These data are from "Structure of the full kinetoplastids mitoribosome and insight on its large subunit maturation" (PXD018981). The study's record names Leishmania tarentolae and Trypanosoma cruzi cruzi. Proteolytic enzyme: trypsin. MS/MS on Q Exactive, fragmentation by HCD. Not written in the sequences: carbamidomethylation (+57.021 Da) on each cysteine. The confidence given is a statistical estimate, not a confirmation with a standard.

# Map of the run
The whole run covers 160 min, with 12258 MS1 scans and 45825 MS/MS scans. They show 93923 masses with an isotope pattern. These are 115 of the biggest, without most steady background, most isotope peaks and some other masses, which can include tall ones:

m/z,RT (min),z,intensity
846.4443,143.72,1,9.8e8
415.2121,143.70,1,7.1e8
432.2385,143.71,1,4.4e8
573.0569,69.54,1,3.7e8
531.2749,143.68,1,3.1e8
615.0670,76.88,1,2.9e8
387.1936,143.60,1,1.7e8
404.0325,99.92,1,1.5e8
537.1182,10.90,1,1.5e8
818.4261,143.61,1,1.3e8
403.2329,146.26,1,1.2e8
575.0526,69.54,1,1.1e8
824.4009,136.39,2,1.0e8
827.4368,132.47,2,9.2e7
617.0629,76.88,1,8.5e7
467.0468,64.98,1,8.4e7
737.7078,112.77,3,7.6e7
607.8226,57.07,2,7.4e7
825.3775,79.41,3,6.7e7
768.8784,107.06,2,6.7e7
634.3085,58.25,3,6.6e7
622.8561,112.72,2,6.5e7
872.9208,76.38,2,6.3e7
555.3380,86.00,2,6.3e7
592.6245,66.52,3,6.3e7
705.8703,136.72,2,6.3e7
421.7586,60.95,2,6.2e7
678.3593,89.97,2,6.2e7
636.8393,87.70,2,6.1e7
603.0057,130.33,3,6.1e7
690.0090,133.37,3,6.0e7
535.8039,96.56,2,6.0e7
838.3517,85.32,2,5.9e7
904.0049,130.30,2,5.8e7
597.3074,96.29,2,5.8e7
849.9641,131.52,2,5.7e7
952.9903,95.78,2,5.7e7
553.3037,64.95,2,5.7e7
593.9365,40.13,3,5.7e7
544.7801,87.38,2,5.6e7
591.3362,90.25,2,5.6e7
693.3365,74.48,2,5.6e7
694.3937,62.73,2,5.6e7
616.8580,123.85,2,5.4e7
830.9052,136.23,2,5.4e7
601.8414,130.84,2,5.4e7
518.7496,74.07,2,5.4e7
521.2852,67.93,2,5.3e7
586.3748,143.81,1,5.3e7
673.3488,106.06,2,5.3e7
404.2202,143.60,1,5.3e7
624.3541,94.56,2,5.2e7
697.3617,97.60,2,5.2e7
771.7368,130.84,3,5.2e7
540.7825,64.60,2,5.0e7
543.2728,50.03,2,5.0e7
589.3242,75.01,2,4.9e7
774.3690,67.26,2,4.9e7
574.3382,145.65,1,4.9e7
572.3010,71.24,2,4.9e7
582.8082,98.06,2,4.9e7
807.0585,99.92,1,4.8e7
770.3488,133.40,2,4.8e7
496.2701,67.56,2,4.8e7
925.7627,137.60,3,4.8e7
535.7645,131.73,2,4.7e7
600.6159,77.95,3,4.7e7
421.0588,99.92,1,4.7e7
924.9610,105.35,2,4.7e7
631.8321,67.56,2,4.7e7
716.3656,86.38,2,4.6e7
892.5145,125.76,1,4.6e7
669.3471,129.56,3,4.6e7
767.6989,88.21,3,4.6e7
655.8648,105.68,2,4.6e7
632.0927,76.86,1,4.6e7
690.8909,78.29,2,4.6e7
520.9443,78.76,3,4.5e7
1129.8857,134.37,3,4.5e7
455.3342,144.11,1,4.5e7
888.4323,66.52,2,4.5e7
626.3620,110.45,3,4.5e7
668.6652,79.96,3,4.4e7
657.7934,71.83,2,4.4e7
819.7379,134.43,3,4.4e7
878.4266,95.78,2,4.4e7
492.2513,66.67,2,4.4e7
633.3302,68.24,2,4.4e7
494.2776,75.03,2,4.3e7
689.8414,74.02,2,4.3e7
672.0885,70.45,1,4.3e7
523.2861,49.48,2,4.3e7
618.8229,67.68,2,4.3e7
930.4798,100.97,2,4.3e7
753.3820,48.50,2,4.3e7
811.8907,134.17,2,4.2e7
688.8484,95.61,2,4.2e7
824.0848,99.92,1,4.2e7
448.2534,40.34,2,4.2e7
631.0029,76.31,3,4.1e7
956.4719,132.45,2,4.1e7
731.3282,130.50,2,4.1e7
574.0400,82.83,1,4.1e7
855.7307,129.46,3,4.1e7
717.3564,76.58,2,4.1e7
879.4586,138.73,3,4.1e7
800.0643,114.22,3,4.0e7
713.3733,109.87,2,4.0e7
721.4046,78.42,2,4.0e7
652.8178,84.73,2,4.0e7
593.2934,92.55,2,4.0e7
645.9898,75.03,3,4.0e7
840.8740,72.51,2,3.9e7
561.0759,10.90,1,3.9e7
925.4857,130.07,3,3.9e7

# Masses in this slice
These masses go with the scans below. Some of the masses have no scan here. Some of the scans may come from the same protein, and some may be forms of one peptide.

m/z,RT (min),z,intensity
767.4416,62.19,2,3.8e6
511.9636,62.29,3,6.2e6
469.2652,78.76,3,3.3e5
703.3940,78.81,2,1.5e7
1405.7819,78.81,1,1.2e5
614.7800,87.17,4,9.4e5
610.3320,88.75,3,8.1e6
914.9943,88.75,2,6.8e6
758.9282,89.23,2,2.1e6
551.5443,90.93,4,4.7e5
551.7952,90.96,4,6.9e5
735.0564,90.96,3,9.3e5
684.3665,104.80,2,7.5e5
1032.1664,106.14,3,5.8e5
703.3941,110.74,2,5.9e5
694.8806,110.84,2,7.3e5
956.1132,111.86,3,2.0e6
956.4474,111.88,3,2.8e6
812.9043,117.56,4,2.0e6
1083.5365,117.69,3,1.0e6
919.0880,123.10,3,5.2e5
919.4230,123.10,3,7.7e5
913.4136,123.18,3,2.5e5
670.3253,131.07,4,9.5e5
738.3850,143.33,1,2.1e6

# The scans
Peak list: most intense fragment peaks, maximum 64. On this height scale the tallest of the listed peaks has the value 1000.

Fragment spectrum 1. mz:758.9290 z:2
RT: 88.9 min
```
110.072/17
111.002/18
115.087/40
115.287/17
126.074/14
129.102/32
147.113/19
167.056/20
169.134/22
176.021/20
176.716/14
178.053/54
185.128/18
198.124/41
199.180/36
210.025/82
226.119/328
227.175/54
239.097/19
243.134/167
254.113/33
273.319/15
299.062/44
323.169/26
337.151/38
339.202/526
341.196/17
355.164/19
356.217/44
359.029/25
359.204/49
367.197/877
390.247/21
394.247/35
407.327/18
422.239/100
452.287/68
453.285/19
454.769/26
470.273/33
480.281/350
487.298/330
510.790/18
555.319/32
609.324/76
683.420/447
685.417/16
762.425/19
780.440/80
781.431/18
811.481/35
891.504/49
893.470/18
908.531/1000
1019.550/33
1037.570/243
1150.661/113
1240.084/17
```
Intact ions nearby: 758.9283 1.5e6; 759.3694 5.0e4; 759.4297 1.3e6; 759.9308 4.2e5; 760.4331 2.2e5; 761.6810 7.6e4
Rank 1: (pyro)-QAALLEPQPVPSRK
Est. probability: 0.99
Protein: Uncharacterized protein (LtaPh_2214500, A0A640KHV4)
Marked peaks: {"y8": 908.53, "b4": 367.20, "a4": 339.20, "y6": 683.42, "b5": 480.28, "y4": 487.30, "a3": 226.12, "y9": 1037.57, "internal LE": 243.13, "y10": 1150.66, "internal PQPV": 422.24, "b6": 609.32, "a5": 452.29, "internal LL": 227.18, "y8-NH3": 891.50, "internal LLE": 356.22, "internal EPQ-H2O": 337.15, "internal LL-CO": 199.18, "y7": 811.48, "b3": 254.11, "y4-NH3": 470.27, "y1-H2O": 129.10, "internal PQP": 323.17, "y8++": 454.77, "y3": 390.25, "y1": 147.11, "internal EPQ": 355.16, "internal AL": 185.13, "internal PSR": 341.20}

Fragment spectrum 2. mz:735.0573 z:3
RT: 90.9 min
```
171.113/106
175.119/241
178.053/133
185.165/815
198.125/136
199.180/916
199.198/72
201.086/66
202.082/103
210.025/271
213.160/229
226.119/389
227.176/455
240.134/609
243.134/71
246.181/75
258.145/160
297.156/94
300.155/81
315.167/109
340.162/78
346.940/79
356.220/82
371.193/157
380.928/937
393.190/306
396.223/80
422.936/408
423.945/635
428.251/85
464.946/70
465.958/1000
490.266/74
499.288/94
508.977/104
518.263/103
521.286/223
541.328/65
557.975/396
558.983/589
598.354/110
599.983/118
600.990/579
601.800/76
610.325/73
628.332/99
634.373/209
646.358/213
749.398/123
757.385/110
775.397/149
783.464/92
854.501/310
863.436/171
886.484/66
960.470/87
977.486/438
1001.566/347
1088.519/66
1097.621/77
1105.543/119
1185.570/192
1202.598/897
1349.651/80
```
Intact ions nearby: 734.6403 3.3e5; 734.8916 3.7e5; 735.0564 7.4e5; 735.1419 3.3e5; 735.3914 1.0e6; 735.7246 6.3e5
Rank 1: IIEKGLEAFPQNNDLKSMR
Est. probability: 0.99
Protein: Uncharacterized protein (LtaPh_2214500, A0A640KHV4)
Marked peaks: {"a2": 199.18, "y10": 1202.60, "b2": 227.18, "y8": 977.49, "b9": 1001.57, "b8": 854.50, "y3": 393.19, "y1": 175.12, "y4": 521.29, "y5": 634.37, "y10-NH3": 1185.57, "y7": 863.44, "internal GLEA": 371.19, "y6": 749.40, "y9": 1105.54, "internal EKG": 315.17, "internal EKG-H2O": 297.16, "b7": 783.46, "y8-NH3": 960.47, "internal IEKG": 428.25, "b3": 356.22, "internal GLE": 300.16, "y11": 1349.65, "internal PQN": 340.16, "y10++": 601.80, "y9-NH3": 1088.52, "b5": 541.33}

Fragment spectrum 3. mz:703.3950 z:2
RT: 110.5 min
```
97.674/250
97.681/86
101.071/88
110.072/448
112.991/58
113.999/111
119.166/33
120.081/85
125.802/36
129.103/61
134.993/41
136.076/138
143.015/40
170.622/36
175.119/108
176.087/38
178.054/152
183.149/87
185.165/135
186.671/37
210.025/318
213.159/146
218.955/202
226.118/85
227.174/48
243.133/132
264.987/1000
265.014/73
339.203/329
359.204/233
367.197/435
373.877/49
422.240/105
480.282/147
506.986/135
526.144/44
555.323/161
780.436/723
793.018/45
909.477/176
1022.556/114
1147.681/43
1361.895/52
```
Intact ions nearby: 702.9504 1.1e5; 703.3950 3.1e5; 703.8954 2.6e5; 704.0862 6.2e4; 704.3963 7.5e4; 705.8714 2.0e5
Rank 1: QAALLEPQPVPSR
Est. probability: 0.99
Protein: Uncharacterized protein (LtaPh_2214500, A0A640KHV4)
Marked peaks: {"y7": 780.44, "b4-NH3": 367.20, "y3": 359.20, "y8": 909.48, "y5": 555.32, "b5-NH3": 480.28, "y9": 1022.56, "y1": 175.12, "internal PQPV": 422.24, "a1": 101.07}

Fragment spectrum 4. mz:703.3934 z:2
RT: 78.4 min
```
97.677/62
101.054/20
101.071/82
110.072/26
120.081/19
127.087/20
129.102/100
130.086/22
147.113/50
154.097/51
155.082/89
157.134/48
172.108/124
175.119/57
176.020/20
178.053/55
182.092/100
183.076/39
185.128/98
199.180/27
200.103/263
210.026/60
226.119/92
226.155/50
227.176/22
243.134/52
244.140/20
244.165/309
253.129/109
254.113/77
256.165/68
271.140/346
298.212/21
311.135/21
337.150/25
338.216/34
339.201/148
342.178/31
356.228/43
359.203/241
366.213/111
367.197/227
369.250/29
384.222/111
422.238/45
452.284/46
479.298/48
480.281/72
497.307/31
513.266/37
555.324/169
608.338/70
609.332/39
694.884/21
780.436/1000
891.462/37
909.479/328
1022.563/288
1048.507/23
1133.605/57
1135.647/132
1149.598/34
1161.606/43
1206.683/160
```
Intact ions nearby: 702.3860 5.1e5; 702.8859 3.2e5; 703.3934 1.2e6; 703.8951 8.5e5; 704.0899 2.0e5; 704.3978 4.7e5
The same precursor as scan 3, but 32 min earlier. Shared peaks include scan 3's y1, y3, y5, y7, y8 and y9.
Rank 1: QAALLEPQPVPSR
Est. probability: 0.99
Protein: Uncharacterized protein (LtaPh_2214500, A0A640KHV4)
Marked peaks: {"y7": 780.44, "b3": 271.14, "y8": 909.48, "y9": 1022.56, "b2": 200.10, "y3": 359.20, "b4-NH3": 367.20, "y5": 555.32, "y11": 1206.68, "y10": 1135.65, "a2": 172.11, "b4-H2O": 366.21, "b4": 384.22, "b3-H2O": 253.13, "b2-H2O": 182.09, "internal AL": 185.13, "internal PQ": 226.12, "a1": 101.07, "b3-NH3": 254.11, "b5-NH3": 480.28, "b6-H2O": 608.34, "internal AAL": 256.17, "y1": 175.12, "internal LE": 243.13, "internal AL-CO": 157.13, "b5-H2O": 479.30, "internal PQPV": 422.24, "a4": 356.23, "b2-NH3": 183.08, "y8-H2O": 891.46, "y3-NH3": 342.18, "b5": 497.31, "internal AALL": 369.25, "internal LL-CO": 199.18, "internal LL": 227.18, "internal ALL": 298.21, "precursor-NH3++": 694.88, "y2-H2O": 244.14}

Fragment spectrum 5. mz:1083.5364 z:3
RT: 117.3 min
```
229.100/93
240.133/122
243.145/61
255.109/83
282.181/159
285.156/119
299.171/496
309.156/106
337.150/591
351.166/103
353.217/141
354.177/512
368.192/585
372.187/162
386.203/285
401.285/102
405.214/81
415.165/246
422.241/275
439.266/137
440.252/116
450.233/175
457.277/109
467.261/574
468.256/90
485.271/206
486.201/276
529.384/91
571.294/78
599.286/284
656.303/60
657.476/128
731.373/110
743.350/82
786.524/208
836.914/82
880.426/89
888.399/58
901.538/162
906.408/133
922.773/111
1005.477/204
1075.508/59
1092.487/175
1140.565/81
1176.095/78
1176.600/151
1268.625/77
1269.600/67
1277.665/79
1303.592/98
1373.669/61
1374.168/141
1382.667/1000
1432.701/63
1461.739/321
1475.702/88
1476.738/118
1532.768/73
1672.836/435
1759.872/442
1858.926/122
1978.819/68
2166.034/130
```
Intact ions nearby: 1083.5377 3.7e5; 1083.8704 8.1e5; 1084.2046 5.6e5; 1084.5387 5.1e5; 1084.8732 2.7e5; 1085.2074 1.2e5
Rank 1: GQISVPMGEAIGSYVSPNPSTCDDEKKLIR
Est. probability: 0.99
Protein: Uncharacterized protein (LtaPh_2214500, A0A640KHV4)
Marked peaks: {"y25++": 1382.67, "b4-H2O": 368.19, "b5-H2O": 467.26, "b3": 299.17, "y15": 1759.87, "y14": 1672.84, "y12": 1461.74, "b4": 386.20, "internal PMGEAI": 599.29, "internal PMGEA": 486.20, "internal PMGE": 415.17, "y6": 786.52, "b5": 485.27, "y7": 901.54, "y9": 1176.60, "y25-NH3++": 1374.17, "y19": 2166.03, "y5": 657.48, "y16": 1858.93, "y12++": 731.37, "a5": 457.28, "internal PNP": 309.16, "y3": 401.29, "internal PM": 229.10, "y4": 529.38, "y15++": 880.43, "y27++": 1475.70, "y14++": 836.91, "b12": 1140.57, "y10": 1277.67, "y23++": 1268.63, "y25-H2O++": 1373.67}

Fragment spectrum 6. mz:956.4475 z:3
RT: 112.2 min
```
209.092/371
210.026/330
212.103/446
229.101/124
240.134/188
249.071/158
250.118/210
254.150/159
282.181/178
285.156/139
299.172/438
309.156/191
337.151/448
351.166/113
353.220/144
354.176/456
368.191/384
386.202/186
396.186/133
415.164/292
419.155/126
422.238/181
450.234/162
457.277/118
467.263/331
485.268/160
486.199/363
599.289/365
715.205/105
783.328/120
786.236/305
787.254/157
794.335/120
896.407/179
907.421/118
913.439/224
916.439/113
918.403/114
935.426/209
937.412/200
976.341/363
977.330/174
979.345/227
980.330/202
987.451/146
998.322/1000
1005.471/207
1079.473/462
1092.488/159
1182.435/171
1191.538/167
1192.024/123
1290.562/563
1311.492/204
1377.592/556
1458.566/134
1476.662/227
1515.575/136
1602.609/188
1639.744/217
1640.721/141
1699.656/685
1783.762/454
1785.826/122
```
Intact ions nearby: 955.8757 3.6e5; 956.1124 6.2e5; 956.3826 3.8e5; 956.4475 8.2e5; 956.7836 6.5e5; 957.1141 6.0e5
Rank 1: GQISVPMGEAIGSYVSPNPSTCDDEKK with an M+1 precursor
Est. probability: 0.90
Protein: Uncharacterized protein (LtaPh_2214500, A0A640KHV4)
Marked peaks: {"y11": 1290.56, "y12": 1377.59, "y9": 1079.47, "y16": 1783.76, "b3": 299.17, "b4-H2O": 368.19, "internal PMGEAI": 599.29, "internal PMGEA": 486.20, "b5-H2O": 467.26, "internal PMGE": 415.16, "y13": 1476.66, "y14": 1639.74, "internal PNP": 309.16, "b4": 386.20, "y22++": 1191.54, "b5": 485.27, "internal SPNP": 396.19, "y6": 794.34, "a5": 457.28}

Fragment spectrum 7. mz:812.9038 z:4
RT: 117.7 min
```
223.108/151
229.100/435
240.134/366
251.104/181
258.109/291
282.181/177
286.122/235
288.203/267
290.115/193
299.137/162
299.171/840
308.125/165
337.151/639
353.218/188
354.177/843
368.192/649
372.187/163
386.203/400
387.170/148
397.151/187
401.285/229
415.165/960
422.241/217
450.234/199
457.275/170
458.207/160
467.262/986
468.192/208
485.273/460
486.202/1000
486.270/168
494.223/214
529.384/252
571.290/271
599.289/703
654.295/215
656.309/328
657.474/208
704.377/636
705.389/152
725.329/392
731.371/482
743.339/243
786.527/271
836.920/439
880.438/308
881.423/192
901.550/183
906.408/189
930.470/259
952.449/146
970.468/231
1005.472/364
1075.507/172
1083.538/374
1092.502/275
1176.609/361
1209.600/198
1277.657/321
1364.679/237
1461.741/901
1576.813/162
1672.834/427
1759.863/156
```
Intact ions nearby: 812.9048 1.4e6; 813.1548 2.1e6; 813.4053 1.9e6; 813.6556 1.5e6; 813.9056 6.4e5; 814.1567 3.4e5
Same neutral mass as scan 5, at another charge and at about the same time. The peaks in common include scan 5's y9, y10, y12, y12++, y14, y14++, y15 and y15++.
Rank 1: GQISVPMGEAIGSYVSPNPSTCDDEKKLIR
Est. probability: 0.99
Protein: Uncharacterized protein (LtaPh_2214500, A0A640KHV4)
Marked peaks: {"internal PMGEA": 486.20, "b5-H2O": 467.26, "internal PMGE": 415.17, "y12": 1461.74, "b3": 299.17, "internal PMGEAI": 599.29, "b4-H2O": 368.19, "y12++": 731.37, "b5": 485.27, "y14++": 836.92, "internal PM": 229.10, "y14": 1672.83, "b4": 386.20, "b11": 1083.54, "y9": 1176.61, "y10": 1277.66, "y15++": 880.44, "internal GEA": 258.11, "y6": 786.53, "y2": 288.20, "y4": 529.38, "y11": 1364.68, "internal PMG": 286.12, "b10": 970.47, "y3": 401.29, "y5": 657.47, "b13-H2O": 1209.60, "internal GSY-H2O": 290.12, "b9-H2O": 881.42, "y7": 901.55, "internal SY": 251.10, "a5": 457.28, "internal GSY": 308.13, "internal SPN": 299.14, "y15": 1759.86, "internal SY-CO": 223.11, "b10-H2O": 952.45}

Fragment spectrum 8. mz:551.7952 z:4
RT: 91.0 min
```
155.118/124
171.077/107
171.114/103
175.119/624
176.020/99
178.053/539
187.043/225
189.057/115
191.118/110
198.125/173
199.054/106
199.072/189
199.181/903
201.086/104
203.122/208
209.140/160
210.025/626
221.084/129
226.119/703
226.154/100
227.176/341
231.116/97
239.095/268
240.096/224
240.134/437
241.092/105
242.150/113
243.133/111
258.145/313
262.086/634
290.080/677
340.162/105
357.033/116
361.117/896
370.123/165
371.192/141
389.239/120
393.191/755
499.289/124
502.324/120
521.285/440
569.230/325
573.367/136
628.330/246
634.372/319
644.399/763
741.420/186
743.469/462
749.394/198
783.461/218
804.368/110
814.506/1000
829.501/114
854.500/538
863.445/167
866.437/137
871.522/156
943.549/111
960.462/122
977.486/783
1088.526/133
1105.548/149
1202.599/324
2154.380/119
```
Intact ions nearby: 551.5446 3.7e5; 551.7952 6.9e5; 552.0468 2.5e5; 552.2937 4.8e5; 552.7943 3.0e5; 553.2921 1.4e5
Rank 1: IIEKGLEAFPQNNDLKSMR with an M+1 precursor
Est. probability: 0.99
Protein: Uncharacterized protein (LtaPh_2214500, A0A640KHV4)
Marked peaks: {"a2": 199.18, "y8": 977.49, "y3": 393.19, "y1": 175.12, "b8": 854.50, "y4": 521.29, "b2": 227.18, "internal PQNND": 569.23, "y10": 1202.60, "y5": 634.37, "b7": 783.46, "y6": 749.39, "y7": 863.45, "y9": 1105.55, "internal GLEA": 371.19, "y9-NH3": 1088.53, "y8-NH3": 960.46, "internal PQN": 340.16}

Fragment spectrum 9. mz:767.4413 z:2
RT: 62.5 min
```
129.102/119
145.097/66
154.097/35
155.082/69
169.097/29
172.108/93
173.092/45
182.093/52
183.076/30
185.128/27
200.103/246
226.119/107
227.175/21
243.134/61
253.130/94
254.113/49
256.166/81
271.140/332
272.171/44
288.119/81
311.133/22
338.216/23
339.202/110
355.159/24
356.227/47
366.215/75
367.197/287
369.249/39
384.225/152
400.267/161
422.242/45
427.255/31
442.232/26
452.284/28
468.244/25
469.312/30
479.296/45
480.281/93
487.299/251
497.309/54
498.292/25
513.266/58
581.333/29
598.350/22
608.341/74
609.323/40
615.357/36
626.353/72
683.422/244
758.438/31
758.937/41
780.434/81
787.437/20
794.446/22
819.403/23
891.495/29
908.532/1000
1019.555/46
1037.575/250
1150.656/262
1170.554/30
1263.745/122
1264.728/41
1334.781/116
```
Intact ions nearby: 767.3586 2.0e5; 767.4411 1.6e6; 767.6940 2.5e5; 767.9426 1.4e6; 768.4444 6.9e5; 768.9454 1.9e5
Relative to scan 1, this peptide measures about 17.02 Da heavier. Recurring here: that scan's y4, y6, y8, y9 and y10. Moved by the same mass: that scan's b3 to 271.14, b4 to 384.23, b5 to 497.31, b6 to 626.35.
Rank 1: QAALLEPQPVPSRK
Est. probability: 0.99
Protein: Uncharacterized protein (LtaPh_2214500, A0A640KHV4)
Marked peaks: {"y8": 908.53, "b3": 271.14, "b4-NH3": 367.20, "y10": 1150.66, "y4": 487.30, "y9": 1037.58, "b2": 200.10, "y6": 683.42, "b4": 384.23, "y11": 1263.75, "y1-H2O": 129.10, "y12": 1334.78, "internal PQ": 226.12, "b3-H2O": 253.13, "b5-NH3": 480.28, "a2": 172.11, "internal AAL": 256.17, "b4-H2O": 366.22, "b6-H2O": 608.34, "b6": 626.35, "internal LE": 243.13, "b5": 497.31, "b2-H2O": 182.09, "b3-NH3": 254.11, "a4": 356.23, "y9-H2O": 1019.56, "internal PQPV": 422.24, "b5-H2O": 479.30, "precursor-H2O++ isotope": 758.94, "b6-NH3": 609.32, "internal AALL": 369.25, "precursor-H2O++": 758.44, "internal ALLE": 427.26, "a5": 469.31, "b2-NH3": 183.08, "internal AL": 185.13, "internal LEPQ": 468.24, "internal EPQ": 355.16, "y7-NH3": 794.45, "internal LL": 227.18}

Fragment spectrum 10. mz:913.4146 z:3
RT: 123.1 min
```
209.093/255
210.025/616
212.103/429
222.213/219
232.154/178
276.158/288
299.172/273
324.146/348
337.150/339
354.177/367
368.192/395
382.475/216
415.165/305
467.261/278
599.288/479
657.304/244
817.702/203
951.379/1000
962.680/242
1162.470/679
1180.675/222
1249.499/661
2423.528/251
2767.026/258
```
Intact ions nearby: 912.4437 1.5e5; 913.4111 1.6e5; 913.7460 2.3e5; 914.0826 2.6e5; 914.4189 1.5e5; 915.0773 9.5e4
Compared with scan 7, the neutral mass is about 510.36 Da lighter. Shared peaks include that scan's b3. Shifted by that mass: scan 7's y6 to 276.16 (y2 here), y12 to 951.38 (y8 here), y14 to 1162.47 (y10 here), y15 to 1249.50 (y11 here).
Rank 1: GQISVPMGEAIGSYVSPNPSTCDDEK
Est. probability: 0.60
Other possibilities: other 0.40
Protein: Uncharacterized protein (LtaPh_2214500, A0A640KHV4), if the peptide is right
Marked peaks: {"y8": 951.38, "y10": 1162.47, "y11": 1249.50, "internal PMGEAI": 599.29, "internal PN": 212.10, "b4-H2O": 368.19, "internal PMGE": 415.17, "y2": 276.16, "b5-H2O": 467.26, "b3": 299.17}

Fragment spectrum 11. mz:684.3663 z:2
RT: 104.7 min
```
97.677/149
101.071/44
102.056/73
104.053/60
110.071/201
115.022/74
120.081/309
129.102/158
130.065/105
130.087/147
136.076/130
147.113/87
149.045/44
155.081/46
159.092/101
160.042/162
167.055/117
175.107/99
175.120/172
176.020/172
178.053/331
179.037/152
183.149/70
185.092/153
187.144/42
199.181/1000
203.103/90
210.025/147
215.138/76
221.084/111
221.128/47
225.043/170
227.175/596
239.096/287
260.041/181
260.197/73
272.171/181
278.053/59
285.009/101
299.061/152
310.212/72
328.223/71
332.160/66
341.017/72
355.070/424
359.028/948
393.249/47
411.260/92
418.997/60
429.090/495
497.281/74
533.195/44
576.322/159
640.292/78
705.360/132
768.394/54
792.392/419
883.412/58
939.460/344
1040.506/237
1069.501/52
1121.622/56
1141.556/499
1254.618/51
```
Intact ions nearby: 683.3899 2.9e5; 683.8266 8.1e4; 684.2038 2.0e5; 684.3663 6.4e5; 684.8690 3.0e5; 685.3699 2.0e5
Rank 1: LLTTFSEGCVLK
Est. probability: 0.99
Protein: Uncharacterized protein (LtaPh_2214500, A0A640KHV4)
Marked peaks: {"a2": 199.18, "b2": 227.18, "y10": 1141.56, "y7": 792.39, "y8": 939.46, "Imm-F": 120.08, "y9": 1040.51, "y5": 576.32, "y1-H2O": 129.10, "y1-NH3": 130.09, "y6": 705.36, "b4-H2O": 411.26, "y1": 147.11, "y2": 260.20, "Imm-E": 102.06, "b3-H2O": 310.21, "b3": 328.22}

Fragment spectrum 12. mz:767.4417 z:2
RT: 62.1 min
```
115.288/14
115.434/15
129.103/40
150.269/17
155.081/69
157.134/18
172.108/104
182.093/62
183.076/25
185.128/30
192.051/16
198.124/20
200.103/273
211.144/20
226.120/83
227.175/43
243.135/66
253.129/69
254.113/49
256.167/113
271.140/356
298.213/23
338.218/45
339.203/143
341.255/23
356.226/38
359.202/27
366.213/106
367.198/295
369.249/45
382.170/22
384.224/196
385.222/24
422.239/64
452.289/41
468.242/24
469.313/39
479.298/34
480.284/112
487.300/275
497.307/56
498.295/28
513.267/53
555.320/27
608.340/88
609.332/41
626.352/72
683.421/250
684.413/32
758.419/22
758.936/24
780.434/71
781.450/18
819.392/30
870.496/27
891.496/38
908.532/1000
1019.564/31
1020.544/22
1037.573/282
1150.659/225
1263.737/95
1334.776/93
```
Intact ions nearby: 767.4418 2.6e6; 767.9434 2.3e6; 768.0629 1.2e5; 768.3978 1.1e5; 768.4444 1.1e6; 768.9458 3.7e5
Same precursor as scan 9 and at about the same time. The peaks in common include that scan's b6, y4, y6, y8, y9, y10, y11 and y12.
Rank 1: QAALLEPQPVPSRK
Est. probability: 0.99
Protein: Uncharacterized protein (LtaPh_2214500, A0A640KHV4)
Marked peaks: {"y8": 908.53, "b3": 271.14, "b4-NH3": 367.20, "y9": 1037.57, "y4": 487.30, "b2": 200.10, "y6": 683.42, "y10": 1150.66, "b4": 384.22, "internal AAL": 256.17, "b5-NH3": 480.28, "b4-H2O": 366.21, "a2": 172.11, "y11": 1263.74, "y12": 1334.78, "b6-H2O": 608.34, "internal PQ": 226.12, "b6": 626.35, "b3-H2O": 253.13, "internal LE": 243.14, "internal PQPV": 422.24, "b2-H2O": 182.09, "b5": 497.31, "b3-NH3": 254.11, "internal AALL": 369.25, "internal LL": 227.18, "y1-H2O": 129.10, "a5": 469.31, "a4": 356.23, "b5-H2O": 479.30, "y9-H2O": 1019.56, "internal AL": 185.13, "b2-NH3": 183.08, "internal LEPQ": 468.24, "internal ALL": 298.21, "y9-NH3": 1020.54, "internal PQ-CO": 198.12, "internal AL-CO": 157.13}

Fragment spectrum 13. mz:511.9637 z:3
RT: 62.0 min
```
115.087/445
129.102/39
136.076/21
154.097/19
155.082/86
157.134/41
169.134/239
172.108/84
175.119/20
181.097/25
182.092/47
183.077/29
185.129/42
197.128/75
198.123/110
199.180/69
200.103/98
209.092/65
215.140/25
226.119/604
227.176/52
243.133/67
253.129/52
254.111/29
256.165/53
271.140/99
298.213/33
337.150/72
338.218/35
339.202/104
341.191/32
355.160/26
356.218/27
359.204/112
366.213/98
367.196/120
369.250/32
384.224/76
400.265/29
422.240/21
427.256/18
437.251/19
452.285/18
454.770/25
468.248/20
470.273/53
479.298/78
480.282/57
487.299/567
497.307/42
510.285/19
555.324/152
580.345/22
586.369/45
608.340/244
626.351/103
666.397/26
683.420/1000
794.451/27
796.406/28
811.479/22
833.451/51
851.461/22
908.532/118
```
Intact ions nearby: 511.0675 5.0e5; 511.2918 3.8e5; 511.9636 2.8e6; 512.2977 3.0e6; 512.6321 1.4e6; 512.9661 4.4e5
The same neutral mass as scan 12, in a different charge state and at about the same time. Recurring here: that scan's b2, b3, b4, b5, b6, y4, y6 and y8.
Rank 1: QAALLEPQPVPSRK
Est. probability: 0.99
Protein: Uncharacterized protein (LtaPh_2214500, A0A640KHV4)
Marked peaks: {"y6": 683.42, "internal PQ": 226.12, "y4": 487.30, "b6-H2O": 608.34, "internal PV-CO": 169.13, "b4-NH3": 367.20, "y8": 908.53, "internal PQ-CO": 198.12, "b6": 626.35, "b3": 271.14, "b2": 200.10, "b4-H2O": 366.21, "a2": 172.11, "b5-H2O": 479.30, "b4": 384.22, "internal PV": 197.13, "internal EPQ-H2O": 337.15, "internal LL-CO": 199.18, "internal LE": 243.13, "b5-NH3": 480.28, "y4-NH3": 470.27, "internal AAL": 256.17, "internal LL": 227.18, "b3-H2O": 253.13, "b8-H2O": 833.45, "b2-H2O": 182.09, "y5": 586.37, "b5": 497.31, "internal AL": 185.13, "internal AL-CO": 157.13, "y1-H2O": 129.10, "internal ALL": 298.21, "internal PSR": 341.19, "internal AALL": 369.25, "b2-NH3": 183.08, "b3-NH3": 254.11, "y7-NH3": 794.45, "internal LLE": 356.22, "internal EPQ": 355.16, "y6-NH3": 666.40, "internal LE-CO": 215.14, "y8++": 454.77, "y7": 811.48, "b8": 851.46, "internal PQPV": 422.24, "internal LEPQ": 468.25, "y9-H2O++": 510.29, "internal ALLE": 427.26}

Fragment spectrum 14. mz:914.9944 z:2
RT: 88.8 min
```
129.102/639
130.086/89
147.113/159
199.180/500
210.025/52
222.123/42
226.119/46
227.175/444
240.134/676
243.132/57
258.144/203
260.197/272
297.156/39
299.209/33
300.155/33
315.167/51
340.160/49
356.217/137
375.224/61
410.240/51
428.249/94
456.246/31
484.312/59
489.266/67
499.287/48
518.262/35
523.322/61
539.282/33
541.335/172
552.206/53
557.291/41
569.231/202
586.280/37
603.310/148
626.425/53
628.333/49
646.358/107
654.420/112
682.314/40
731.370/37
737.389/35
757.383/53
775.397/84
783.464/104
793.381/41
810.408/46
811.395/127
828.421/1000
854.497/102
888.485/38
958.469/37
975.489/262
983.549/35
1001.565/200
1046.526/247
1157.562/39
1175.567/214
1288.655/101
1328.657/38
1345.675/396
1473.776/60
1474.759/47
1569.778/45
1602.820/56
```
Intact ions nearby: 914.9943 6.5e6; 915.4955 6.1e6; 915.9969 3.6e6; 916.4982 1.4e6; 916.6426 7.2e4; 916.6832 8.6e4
Against scan 2, the neutral mass is about 374.18 Da lighter. The peaks in common include scan 2's b2, b3, b5, b7, b8 and b9. Shifted by that mass: scan 2's y4 to 147.11 (y1 here), y5 to 260.20 (y2 here), y6 to 375.22 (y3 here), y7 to 489.27 (y4 here), y8 to 603.31 (y5 here).
Rank 1: IIEKGLEAFPQNNDLK
Est. probability: 0.99
Protein: Uncharacterized protein (LtaPh_2214500, A0A640KHV4)
Marked peaks: {"y7": 828.42, "internal EK-H2O": 240.13, "y1-H2O": 129.10, "a2": 199.18, "b2": 227.18, "y12": 1345.68, "y2": 260.20, "y8": 975.49, "y9": 1046.53, "y10": 1175.57, "internal EK": 258.14, "internal PQNND": 569.23, "b9": 1001.57, "b5": 541.34, "y1": 147.11, "y5": 603.31, "b3": 356.22, "y7-NH3": 811.40, "b6": 654.42, "b7": 783.46, "b8": 854.50, "y11": 1288.66, "internal IEKG": 428.25, "y1-NH3": 130.09, "y4": 489.27, "y3": 375.22, "b5-H2O": 523.32, "y13": 1473.78, "b4": 484.31, "internal IE": 243.13, "y14": 1602.82, "a6": 626.43, "internal EKG": 315.17, "internal PQN": 340.16, "internal PQ": 226.12, "y7-H2O": 810.41, "b14": 1569.78, "internal PQNNDL": 682.31, "y10-H2O": 1157.56, "internal EKG-H2O": 297.16, "y12-NH3": 1328.66, "y5-NH3": 586.28, "y6": 731.37, "y8-NH3": 958.47, "b9-H2O": 983.55, "y13++": 737.39, "internal GLE": 300.16, "internal KGL": 299.21}

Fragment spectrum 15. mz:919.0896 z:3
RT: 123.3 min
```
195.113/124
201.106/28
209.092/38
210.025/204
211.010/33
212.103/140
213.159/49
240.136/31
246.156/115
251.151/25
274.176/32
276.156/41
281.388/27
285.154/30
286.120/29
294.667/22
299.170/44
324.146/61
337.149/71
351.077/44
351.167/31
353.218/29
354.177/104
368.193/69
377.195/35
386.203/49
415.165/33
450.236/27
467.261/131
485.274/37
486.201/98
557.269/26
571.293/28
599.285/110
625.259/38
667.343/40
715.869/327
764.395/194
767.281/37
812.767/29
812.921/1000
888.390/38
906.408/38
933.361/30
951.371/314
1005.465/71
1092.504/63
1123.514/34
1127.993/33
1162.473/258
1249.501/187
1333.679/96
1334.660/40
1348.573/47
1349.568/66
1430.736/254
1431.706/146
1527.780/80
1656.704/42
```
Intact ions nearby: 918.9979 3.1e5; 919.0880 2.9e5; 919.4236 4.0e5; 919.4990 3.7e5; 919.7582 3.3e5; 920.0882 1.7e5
Rank 1: GQISVPM(ox)GEAIGSYVSPNPSTCDDEK with an M+1 precursor
Est. probability: 0.90
Protein: Uncharacterized protein (LtaPh_2214500, A0A640KHV4)
Marked peaks: {"y8": 951.37, "y10": 1162.47, "y11": 1249.50, "b5-H2O": 467.26, "b4-H2O": 368.19, "y12 isotope": 1349.57, "b4": 386.20, "y12": 1348.57, "b3": 299.17, "y2": 276.16, "y11++": 625.26, "y6": 767.28, "b5": 485.27, "y8-H2O": 933.36}

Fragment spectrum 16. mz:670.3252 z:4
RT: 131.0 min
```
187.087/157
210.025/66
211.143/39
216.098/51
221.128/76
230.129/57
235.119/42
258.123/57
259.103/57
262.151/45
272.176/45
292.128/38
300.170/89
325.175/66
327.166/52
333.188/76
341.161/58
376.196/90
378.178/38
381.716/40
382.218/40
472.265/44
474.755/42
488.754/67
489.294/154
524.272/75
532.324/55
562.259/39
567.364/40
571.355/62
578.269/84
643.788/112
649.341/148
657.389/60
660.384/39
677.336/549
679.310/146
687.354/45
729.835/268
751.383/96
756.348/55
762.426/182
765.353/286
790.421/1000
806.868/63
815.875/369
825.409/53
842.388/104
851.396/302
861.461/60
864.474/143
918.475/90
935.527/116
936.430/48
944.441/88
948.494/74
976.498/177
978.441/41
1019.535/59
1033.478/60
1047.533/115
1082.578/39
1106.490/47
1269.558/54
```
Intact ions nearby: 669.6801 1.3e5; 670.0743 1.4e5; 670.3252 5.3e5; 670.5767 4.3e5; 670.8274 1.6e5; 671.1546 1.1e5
Rank 1: SGGRGYVLWATATAYQEDFDRASR with an M+1 precursor
Est. probability: 0.99
Protein: Uncharacterized protein (LtaPh_2214500, A0A640KHV4)
Marked peaks: {"b8": 790.42, "b7": 677.34, "y14++": 815.88, "y15++": 851.40, "y13++": 765.35, "y12++": 729.84, "a8": 762.43, "b9": 976.50, "y4": 489.29, "a7": 649.34, "y11++": 679.31, "b10": 1047.53, "y10++": 643.79, "y15-H2O++": 842.39, "y6": 751.38, "y6++": 376.20, "internal LW": 300.17, "y16++": 944.44, "b6": 578.27, "y3": 333.19, "b10++": 524.27, "b9++": 488.75, "y14-H2O++": 806.87, "b4-NH3": 341.16, "internal WA-CO": 230.13, "internal WA": 258.12, "y13-H2O++": 756.35, "y10-NH3": 1269.56, "y9-NH3": 1106.49, "b14-H2O++": 687.35, "y2": 262.15, "internal LW-CO": 272.18, "y4-NH3": 472.27, "y9++": 562.26, "internal YQ": 292.13}

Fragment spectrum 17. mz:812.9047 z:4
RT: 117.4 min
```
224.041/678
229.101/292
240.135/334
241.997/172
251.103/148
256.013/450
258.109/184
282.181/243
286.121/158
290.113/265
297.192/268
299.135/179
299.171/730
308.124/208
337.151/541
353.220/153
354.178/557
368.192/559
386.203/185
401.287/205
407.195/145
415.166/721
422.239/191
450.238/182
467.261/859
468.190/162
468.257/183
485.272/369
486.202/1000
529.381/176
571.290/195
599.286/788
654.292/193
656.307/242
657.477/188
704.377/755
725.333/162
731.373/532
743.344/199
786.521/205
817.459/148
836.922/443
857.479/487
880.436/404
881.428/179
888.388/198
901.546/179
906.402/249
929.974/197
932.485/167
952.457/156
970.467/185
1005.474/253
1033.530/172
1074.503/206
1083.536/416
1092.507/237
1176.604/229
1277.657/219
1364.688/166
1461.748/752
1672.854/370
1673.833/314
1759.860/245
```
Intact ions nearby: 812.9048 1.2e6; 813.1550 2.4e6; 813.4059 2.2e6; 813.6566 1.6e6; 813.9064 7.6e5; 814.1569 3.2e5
The same neutral mass as scan 5, at another charge and at about the same time. Shared peaks include scan 5's y7, y9, y10, y12, y12++, y14++, y15 and y15++.
Rank 1: GQISVPMGEAIGSYVSPNPSTCDDEKKLIR
Est. probability: 0.99
Protein: Uncharacterized protein (LtaPh_2214500, A0A640KHV4)
Marked peaks: {"internal PMGEA": 486.20, "b5-H2O": 467.26, "internal PMGEAI": 599.29, "y12": 1461.75, "b3": 299.17, "internal PMGE": 415.17, "b4-H2O": 368.19, "y12++": 731.37, "y14++": 836.92, "precursor+++": 1083.54, "y15++": 880.44, "b5": 485.27, "b17": 1673.83, "internal PM": 229.10, "internal GSY-H2O": 290.11, "y15": 1759.86, "y9": 1176.60, "y10": 1277.66, "internal GSY": 308.12, "y6": 786.52, "y3": 401.29, "y16++": 929.97, "y5": 657.48, "b4": 386.20, "b10": 970.47, "internal GEA": 258.11, "internal SPN": 299.14, "y7": 901.55, "b9-H2O": 881.43, "y4": 529.38, "y11": 1364.69, "internal PMG": 286.12, "b10-H2O": 952.46, "internal SY": 251.10, "internal GSYV": 407.20}

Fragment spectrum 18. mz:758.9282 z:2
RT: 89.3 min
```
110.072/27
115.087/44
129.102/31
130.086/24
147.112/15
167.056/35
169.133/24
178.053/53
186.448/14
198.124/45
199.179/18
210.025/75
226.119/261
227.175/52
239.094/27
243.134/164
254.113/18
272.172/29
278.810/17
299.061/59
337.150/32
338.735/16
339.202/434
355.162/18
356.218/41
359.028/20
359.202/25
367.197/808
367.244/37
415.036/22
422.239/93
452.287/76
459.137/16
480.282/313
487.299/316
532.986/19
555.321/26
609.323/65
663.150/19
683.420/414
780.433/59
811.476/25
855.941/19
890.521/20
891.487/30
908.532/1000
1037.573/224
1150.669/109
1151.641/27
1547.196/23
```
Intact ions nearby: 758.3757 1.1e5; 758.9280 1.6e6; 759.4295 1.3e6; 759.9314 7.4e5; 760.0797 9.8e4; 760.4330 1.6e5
The same precursor as scan 1 and at about the same time. Recurring here: scan 1's b6, y1, y4, y6, y7, y8, y9 and y10.
Rank 1: (pyro)-QAALLEPQPVPSRK
Est. probability: 0.99
Protein: Uncharacterized protein (LtaPh_2214500, A0A640KHV4)
Marked peaks: {"y8": 908.53, "b4": 367.20, "a4": 339.20, "y6": 683.42, "y4": 487.30, "b5": 480.28, "a3": 226.12, "y9": 1037.57, "internal LE": 243.13, "y10": 1150.67, "internal PQPV": 422.24, "a5": 452.29, "b6": 609.32, "internal LL": 227.18, "internal LLE": 356.22, "internal EPQ-H2O": 337.15, "y1-H2O": 129.10, "y7": 811.48, "y1-NH3": 130.09, "y8-H2O": 890.52, "internal LL-CO": 199.18, "b3": 254.11, "internal EPQ": 355.16, "y1": 147.11}

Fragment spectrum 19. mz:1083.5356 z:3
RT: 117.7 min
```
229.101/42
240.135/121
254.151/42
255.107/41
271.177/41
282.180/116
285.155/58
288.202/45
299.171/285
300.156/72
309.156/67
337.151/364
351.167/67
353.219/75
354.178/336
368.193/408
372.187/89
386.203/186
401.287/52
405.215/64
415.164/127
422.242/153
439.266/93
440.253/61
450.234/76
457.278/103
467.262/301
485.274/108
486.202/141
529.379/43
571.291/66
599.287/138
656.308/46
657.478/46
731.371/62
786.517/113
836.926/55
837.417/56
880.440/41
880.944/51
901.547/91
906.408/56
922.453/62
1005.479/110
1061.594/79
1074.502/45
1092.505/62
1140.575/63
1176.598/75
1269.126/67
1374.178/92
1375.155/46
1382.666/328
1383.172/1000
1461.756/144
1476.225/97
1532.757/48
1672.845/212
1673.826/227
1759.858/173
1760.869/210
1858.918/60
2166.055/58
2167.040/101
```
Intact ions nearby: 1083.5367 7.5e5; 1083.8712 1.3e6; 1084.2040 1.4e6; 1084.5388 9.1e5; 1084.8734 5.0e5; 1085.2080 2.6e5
Same neutral mass as scan 7, at another charge and at about the same time. The peaks in common include that scan's y7, y9, y12, y12++, y14, y14++, y15 and y15++.
Rank 1: GQISVPMGEAIGSYVSPNPSTCDDEKKLIR
Est. probability: 0.99
Protein: Uncharacterized protein (LtaPh_2214500, A0A640KHV4)
Marked peaks: {"y25++ isotope": 1383.17, "b4-H2O": 368.19, "y25++": 1382.67, "b5-H2O": 467.26, "b3": 299.17, "b17": 1673.83, "y14": 1672.85, "y15 isotope": 1760.87, "b4": 386.20, "y15": 1759.86, "y12": 1461.76, "internal PMGEA": 486.20, "internal PMGEAI": 599.29, "internal PMGE": 415.16, "y6": 786.52, "b5": 485.27, "a5": 457.28, "y19 isotope": 2167.04, "y25-NH3++": 1374.18, "y7": 901.55, "y9": 1176.60, "internal PNP": 309.16, "b12": 1140.58, "y12++": 731.37, "y16": 1858.92, "y19": 2166.06, "y14++": 836.93, "y3": 401.29, "y15++ isotope": 880.94, "y5": 657.48, "y2": 288.20, "y19-H2O++": 1074.50, "y4": 529.38, "internal PM": 229.10, "y15++": 880.44, "a3": 271.18}

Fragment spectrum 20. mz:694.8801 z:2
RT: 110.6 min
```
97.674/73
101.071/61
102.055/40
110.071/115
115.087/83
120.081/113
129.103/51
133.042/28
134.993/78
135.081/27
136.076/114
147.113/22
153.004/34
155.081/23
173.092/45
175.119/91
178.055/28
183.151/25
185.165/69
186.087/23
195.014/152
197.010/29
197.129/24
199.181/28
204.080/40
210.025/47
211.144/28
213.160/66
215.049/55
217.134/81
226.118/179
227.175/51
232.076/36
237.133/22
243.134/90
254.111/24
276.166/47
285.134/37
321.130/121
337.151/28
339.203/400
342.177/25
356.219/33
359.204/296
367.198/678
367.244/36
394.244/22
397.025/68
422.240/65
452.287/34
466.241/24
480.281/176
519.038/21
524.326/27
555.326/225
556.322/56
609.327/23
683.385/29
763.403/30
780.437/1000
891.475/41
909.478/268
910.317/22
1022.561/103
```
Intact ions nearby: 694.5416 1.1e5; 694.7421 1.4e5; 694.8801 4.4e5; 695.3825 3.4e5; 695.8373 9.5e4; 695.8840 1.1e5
Relative to scan 4, the neutral mass is about 17.03 Da lighter. Shared peaks include scan 4's y1, y3, y5, y7, y8 and y9. Shifted by that mass: that scan's b3 to 254.11, b4 to 367.20, b5 to 480.28.
Rank 1: (pyro)-QAALLEPQPVPSR
Est. probability: 0.99
Protein: Uncharacterized protein (LtaPh_2214500, A0A640KHV4)
Marked peaks: {"y7": 780.44, "b4": 367.20, "a4": 339.20, "y3": 359.20, "y8": 909.48, "y5": 555.33, "a3": 226.12, "b5": 480.28, "y9": 1022.56, "y1": 175.12, "internal LE": 243.13, "internal PQPV": 422.24, "Imm-Q": 101.07, "internal LL": 227.18, "y8-H2O": 891.48, "Imm-E": 102.06, "a5": 452.29, "internal LLE": 356.22, "y7-NH3": 763.40, "y6": 683.39, "internal LL-CO": 199.18, "y3-NH3": 342.18, "internal PV": 197.13, "b3": 254.11, "b6": 609.33, "a2": 155.08}

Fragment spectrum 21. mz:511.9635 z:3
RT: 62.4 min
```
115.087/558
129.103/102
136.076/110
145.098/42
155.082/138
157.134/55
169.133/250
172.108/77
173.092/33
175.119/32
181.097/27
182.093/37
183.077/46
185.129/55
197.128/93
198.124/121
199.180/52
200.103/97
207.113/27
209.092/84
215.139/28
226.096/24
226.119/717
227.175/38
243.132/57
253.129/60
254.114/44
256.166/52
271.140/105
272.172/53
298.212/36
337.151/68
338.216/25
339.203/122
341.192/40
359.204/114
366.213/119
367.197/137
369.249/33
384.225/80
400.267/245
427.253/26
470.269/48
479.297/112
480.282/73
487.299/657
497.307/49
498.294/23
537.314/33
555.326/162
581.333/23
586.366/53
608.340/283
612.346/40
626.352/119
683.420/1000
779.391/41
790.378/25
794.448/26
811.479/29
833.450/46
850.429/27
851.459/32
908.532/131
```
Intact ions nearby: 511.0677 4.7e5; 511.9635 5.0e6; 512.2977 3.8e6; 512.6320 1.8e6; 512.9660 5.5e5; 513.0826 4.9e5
The same neutral mass as scan 12, at another charge and at about the same time. Recurring here: that scan's b2, b3, b4, b5, b6, y4, y6 and y8.
Rank 1: QAALLEPQPVPSRK
Est. probability: 0.99
Protein: Uncharacterized protein (LtaPh_2214500, A0A640KHV4)
Marked peaks: {"y6": 683.42, "internal PQ": 226.12, "y4": 487.30, "b6-H2O": 608.34, "internal PV-CO": 169.13, "b4-NH3": 367.20, "y8": 908.53, "internal PQ-CO": 198.12, "b6": 626.35, "b4-H2O": 366.21, "b5-H2O": 479.30, "b3": 271.14, "y1-H2O": 129.10, "b2": 200.10, "internal PV": 197.13, "b4": 384.23, "a2": 172.11, "b5-NH3": 480.28, "b3-H2O": 253.13, "internal LE": 243.13, "internal AL-CO": 157.13, "internal AL": 185.13, "y5": 586.37, "internal LL-CO": 199.18, "internal AAL": 256.17, "b5": 497.31, "y4-NH3": 470.27, "b2-NH3": 183.08, "b8-H2O": 833.45, "b3-NH3": 254.11, "internal PSR": 341.19, "internal LL": 227.18, "b2-H2O": 182.09, "internal ALL": 298.21, "internal PVPSR": 537.31, "internal AALL": 369.25, "b8": 851.46, "y7": 811.48, "internal LE-CO": 215.14, "internal ALLE": 427.25, "y7-NH3": 794.45}

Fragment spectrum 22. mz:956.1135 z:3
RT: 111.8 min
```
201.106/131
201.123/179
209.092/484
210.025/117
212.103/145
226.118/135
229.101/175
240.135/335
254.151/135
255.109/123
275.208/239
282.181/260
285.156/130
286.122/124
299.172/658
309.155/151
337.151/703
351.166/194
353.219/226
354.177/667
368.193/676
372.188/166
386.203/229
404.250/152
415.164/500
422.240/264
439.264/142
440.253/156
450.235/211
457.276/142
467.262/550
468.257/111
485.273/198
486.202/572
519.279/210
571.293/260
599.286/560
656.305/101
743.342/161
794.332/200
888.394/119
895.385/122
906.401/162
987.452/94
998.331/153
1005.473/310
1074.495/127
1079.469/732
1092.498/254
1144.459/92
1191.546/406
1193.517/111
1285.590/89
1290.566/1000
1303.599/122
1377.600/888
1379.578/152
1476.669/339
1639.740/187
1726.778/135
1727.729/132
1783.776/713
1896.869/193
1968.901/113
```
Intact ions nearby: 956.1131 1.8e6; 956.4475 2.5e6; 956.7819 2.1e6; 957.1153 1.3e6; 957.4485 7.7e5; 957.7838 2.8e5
Compared with scan 19, this peptide measures about 382.27 Da lighter. Recurring here: that scan's b3, b4 and b5. Shifted by that mass: that scan's y5 to 275.21 (y2 here), y6 to 404.25 (y3 here), y7 to 519.28 (y4 here), y9 to 794.33 (y6 here), y12 to 1079.47 (y9 here).
Rank 1: GQISVPMGEAIGSYVSPNPSTCDDEKK
Est. probability: 0.99
Protein: Uncharacterized protein (LtaPh_2214500, A0A640KHV4)
Marked peaks: {"y11": 1290.57, "y12": 1377.60, "y9": 1079.47, "y16": 1783.78, "b4-H2O": 368.19, "b3": 299.17, "internal PMGEA": 486.20, "internal PMGEAI": 599.29, "b5-H2O": 467.26, "internal PMGE": 415.16, "y22++": 1191.55, "y13": 1476.67, "y2": 275.21, "b4": 386.20, "y4": 519.28, "y6": 794.33, "b5": 485.27, "y17": 1896.87, "y14": 1639.74, "internal IS": 201.12, "internal PM": 229.10, "y3": 404.25, "internal PNP": 309.16, "internal PN": 212.10, "a5": 457.28, "y15": 1726.78, "internal PM-CO": 201.11, "internal PMG": 286.12, "y7": 895.39, "y10": 1193.52}

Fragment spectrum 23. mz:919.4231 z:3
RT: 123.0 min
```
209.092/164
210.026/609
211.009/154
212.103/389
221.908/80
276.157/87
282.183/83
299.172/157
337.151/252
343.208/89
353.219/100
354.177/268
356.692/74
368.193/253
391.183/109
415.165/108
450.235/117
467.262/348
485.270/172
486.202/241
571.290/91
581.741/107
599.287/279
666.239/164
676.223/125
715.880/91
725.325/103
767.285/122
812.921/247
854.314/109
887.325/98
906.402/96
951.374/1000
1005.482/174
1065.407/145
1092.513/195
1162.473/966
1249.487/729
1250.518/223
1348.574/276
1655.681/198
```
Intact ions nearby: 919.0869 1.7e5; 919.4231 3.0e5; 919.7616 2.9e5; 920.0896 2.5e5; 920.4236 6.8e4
Rank 1: GQISVPM(ox)GEAIGSYVSPNPSTCDDEK with an M+2 precursor
Est. probability: 0.90
Protein: Uncharacterized protein (LtaPh_2214500, A0A640KHV4)
Marked peaks: {"y8": 951.37, "y10": 1162.47, "y11": 1249.49, "internal PN": 212.10, "b5-H2O": 467.26, "y12": 1348.57, "b4-H2O": 368.19, "y15": 1655.68, "b5": 485.27, "y5": 666.24, "b3": 299.17, "y9": 1065.41, "internal PSTCDD": 676.22, "y6": 767.29, "y3": 391.18, "y7": 854.31, "y10++": 581.74, "y2": 276.16}

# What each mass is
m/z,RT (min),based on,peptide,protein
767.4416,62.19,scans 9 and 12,QAALLEPQPVPSRK,Uncharacterized protein (A0A640KHV4)
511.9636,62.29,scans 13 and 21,QAALLEPQPVPSRK,Uncharacterized protein (A0A640KHV4)
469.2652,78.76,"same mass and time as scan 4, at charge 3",QAALLEPQPVPSR,Uncharacterized protein (A0A640KHV4)
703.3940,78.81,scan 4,QAALLEPQPVPSR,Uncharacterized protein (A0A640KHV4)
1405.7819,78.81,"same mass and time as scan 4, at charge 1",QAALLEPQPVPSR,Uncharacterized protein (A0A640KHV4)
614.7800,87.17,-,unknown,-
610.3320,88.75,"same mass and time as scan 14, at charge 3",IIEKGLEAFPQNNDLK,Uncharacterized protein (A0A640KHV4)
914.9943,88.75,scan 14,IIEKGLEAFPQNNDLK,Uncharacterized protein (A0A640KHV4)
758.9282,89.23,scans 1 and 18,(pyro)-QAALLEPQPVPSRK,Uncharacterized protein (A0A640KHV4)
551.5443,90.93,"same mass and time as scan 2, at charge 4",IIEKGLEAFPQNNDLKSMR,Uncharacterized protein (A0A640KHV4)
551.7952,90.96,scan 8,IIEKGLEAFPQNNDLKSMR with an M+1 precursor,Uncharacterized protein (A0A640KHV4)
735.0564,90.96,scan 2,IIEKGLEAFPQNNDLKSMR,Uncharacterized protein (A0A640KHV4)
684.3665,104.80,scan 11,LLTTFSEGCVLK,Uncharacterized protein (A0A640KHV4)
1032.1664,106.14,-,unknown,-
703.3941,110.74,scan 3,QAALLEPQPVPSR,Uncharacterized protein (A0A640KHV4)
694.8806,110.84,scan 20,(pyro)-QAALLEPQPVPSR,Uncharacterized protein (A0A640KHV4)
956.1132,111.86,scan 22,GQISVPMGEAIGSYVSPNPSTCDDEKK,Uncharacterized protein (A0A640KHV4)
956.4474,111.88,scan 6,GQISVPMGEAIGSYVSPNPSTCDDEKK with an M+1 precursor,Uncharacterized protein (A0A640KHV4)
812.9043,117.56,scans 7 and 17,GQISVPMGEAIGSYVSPNPSTCDDEKKLIR,Uncharacterized protein (A0A640KHV4)
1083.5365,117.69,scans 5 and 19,GQISVPMGEAIGSYVSPNPSTCDDEKKLIR,Uncharacterized protein (A0A640KHV4)
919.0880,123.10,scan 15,GQISVPM(ox)GEAIGSYVSPNPSTCDDEK with an M+1 precursor,Uncharacterized protein (A0A640KHV4)
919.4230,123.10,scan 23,GQISVPM(ox)GEAIGSYVSPNPSTCDDEK with an M+2 precursor,Uncharacterized protein (A0A640KHV4)
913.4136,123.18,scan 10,GQISVPMGEAIGSYVSPNPSTCDDEK (uncertain),"Uncharacterized protein (A0A640KHV4), if the peptide is right"
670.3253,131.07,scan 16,SGGRGYVLWATATAYQEDFDRASR with an M+1 precursor,Uncharacterized protein (A0A640KHV4)
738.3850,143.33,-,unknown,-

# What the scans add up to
- Scans 1, 2, 3, 4, 5, 6, 7, 8, 9, 11, 12, 13, 14, 15, 16, 17, 18, 19, 20, 21, 22 and 23: 9 peptides of Uncharacterized protein (LtaPh_2214500, A0A640KHV4). These scans cover residues 212-253 and 302-358 of its 445 residues. Scan 10 may belong here too.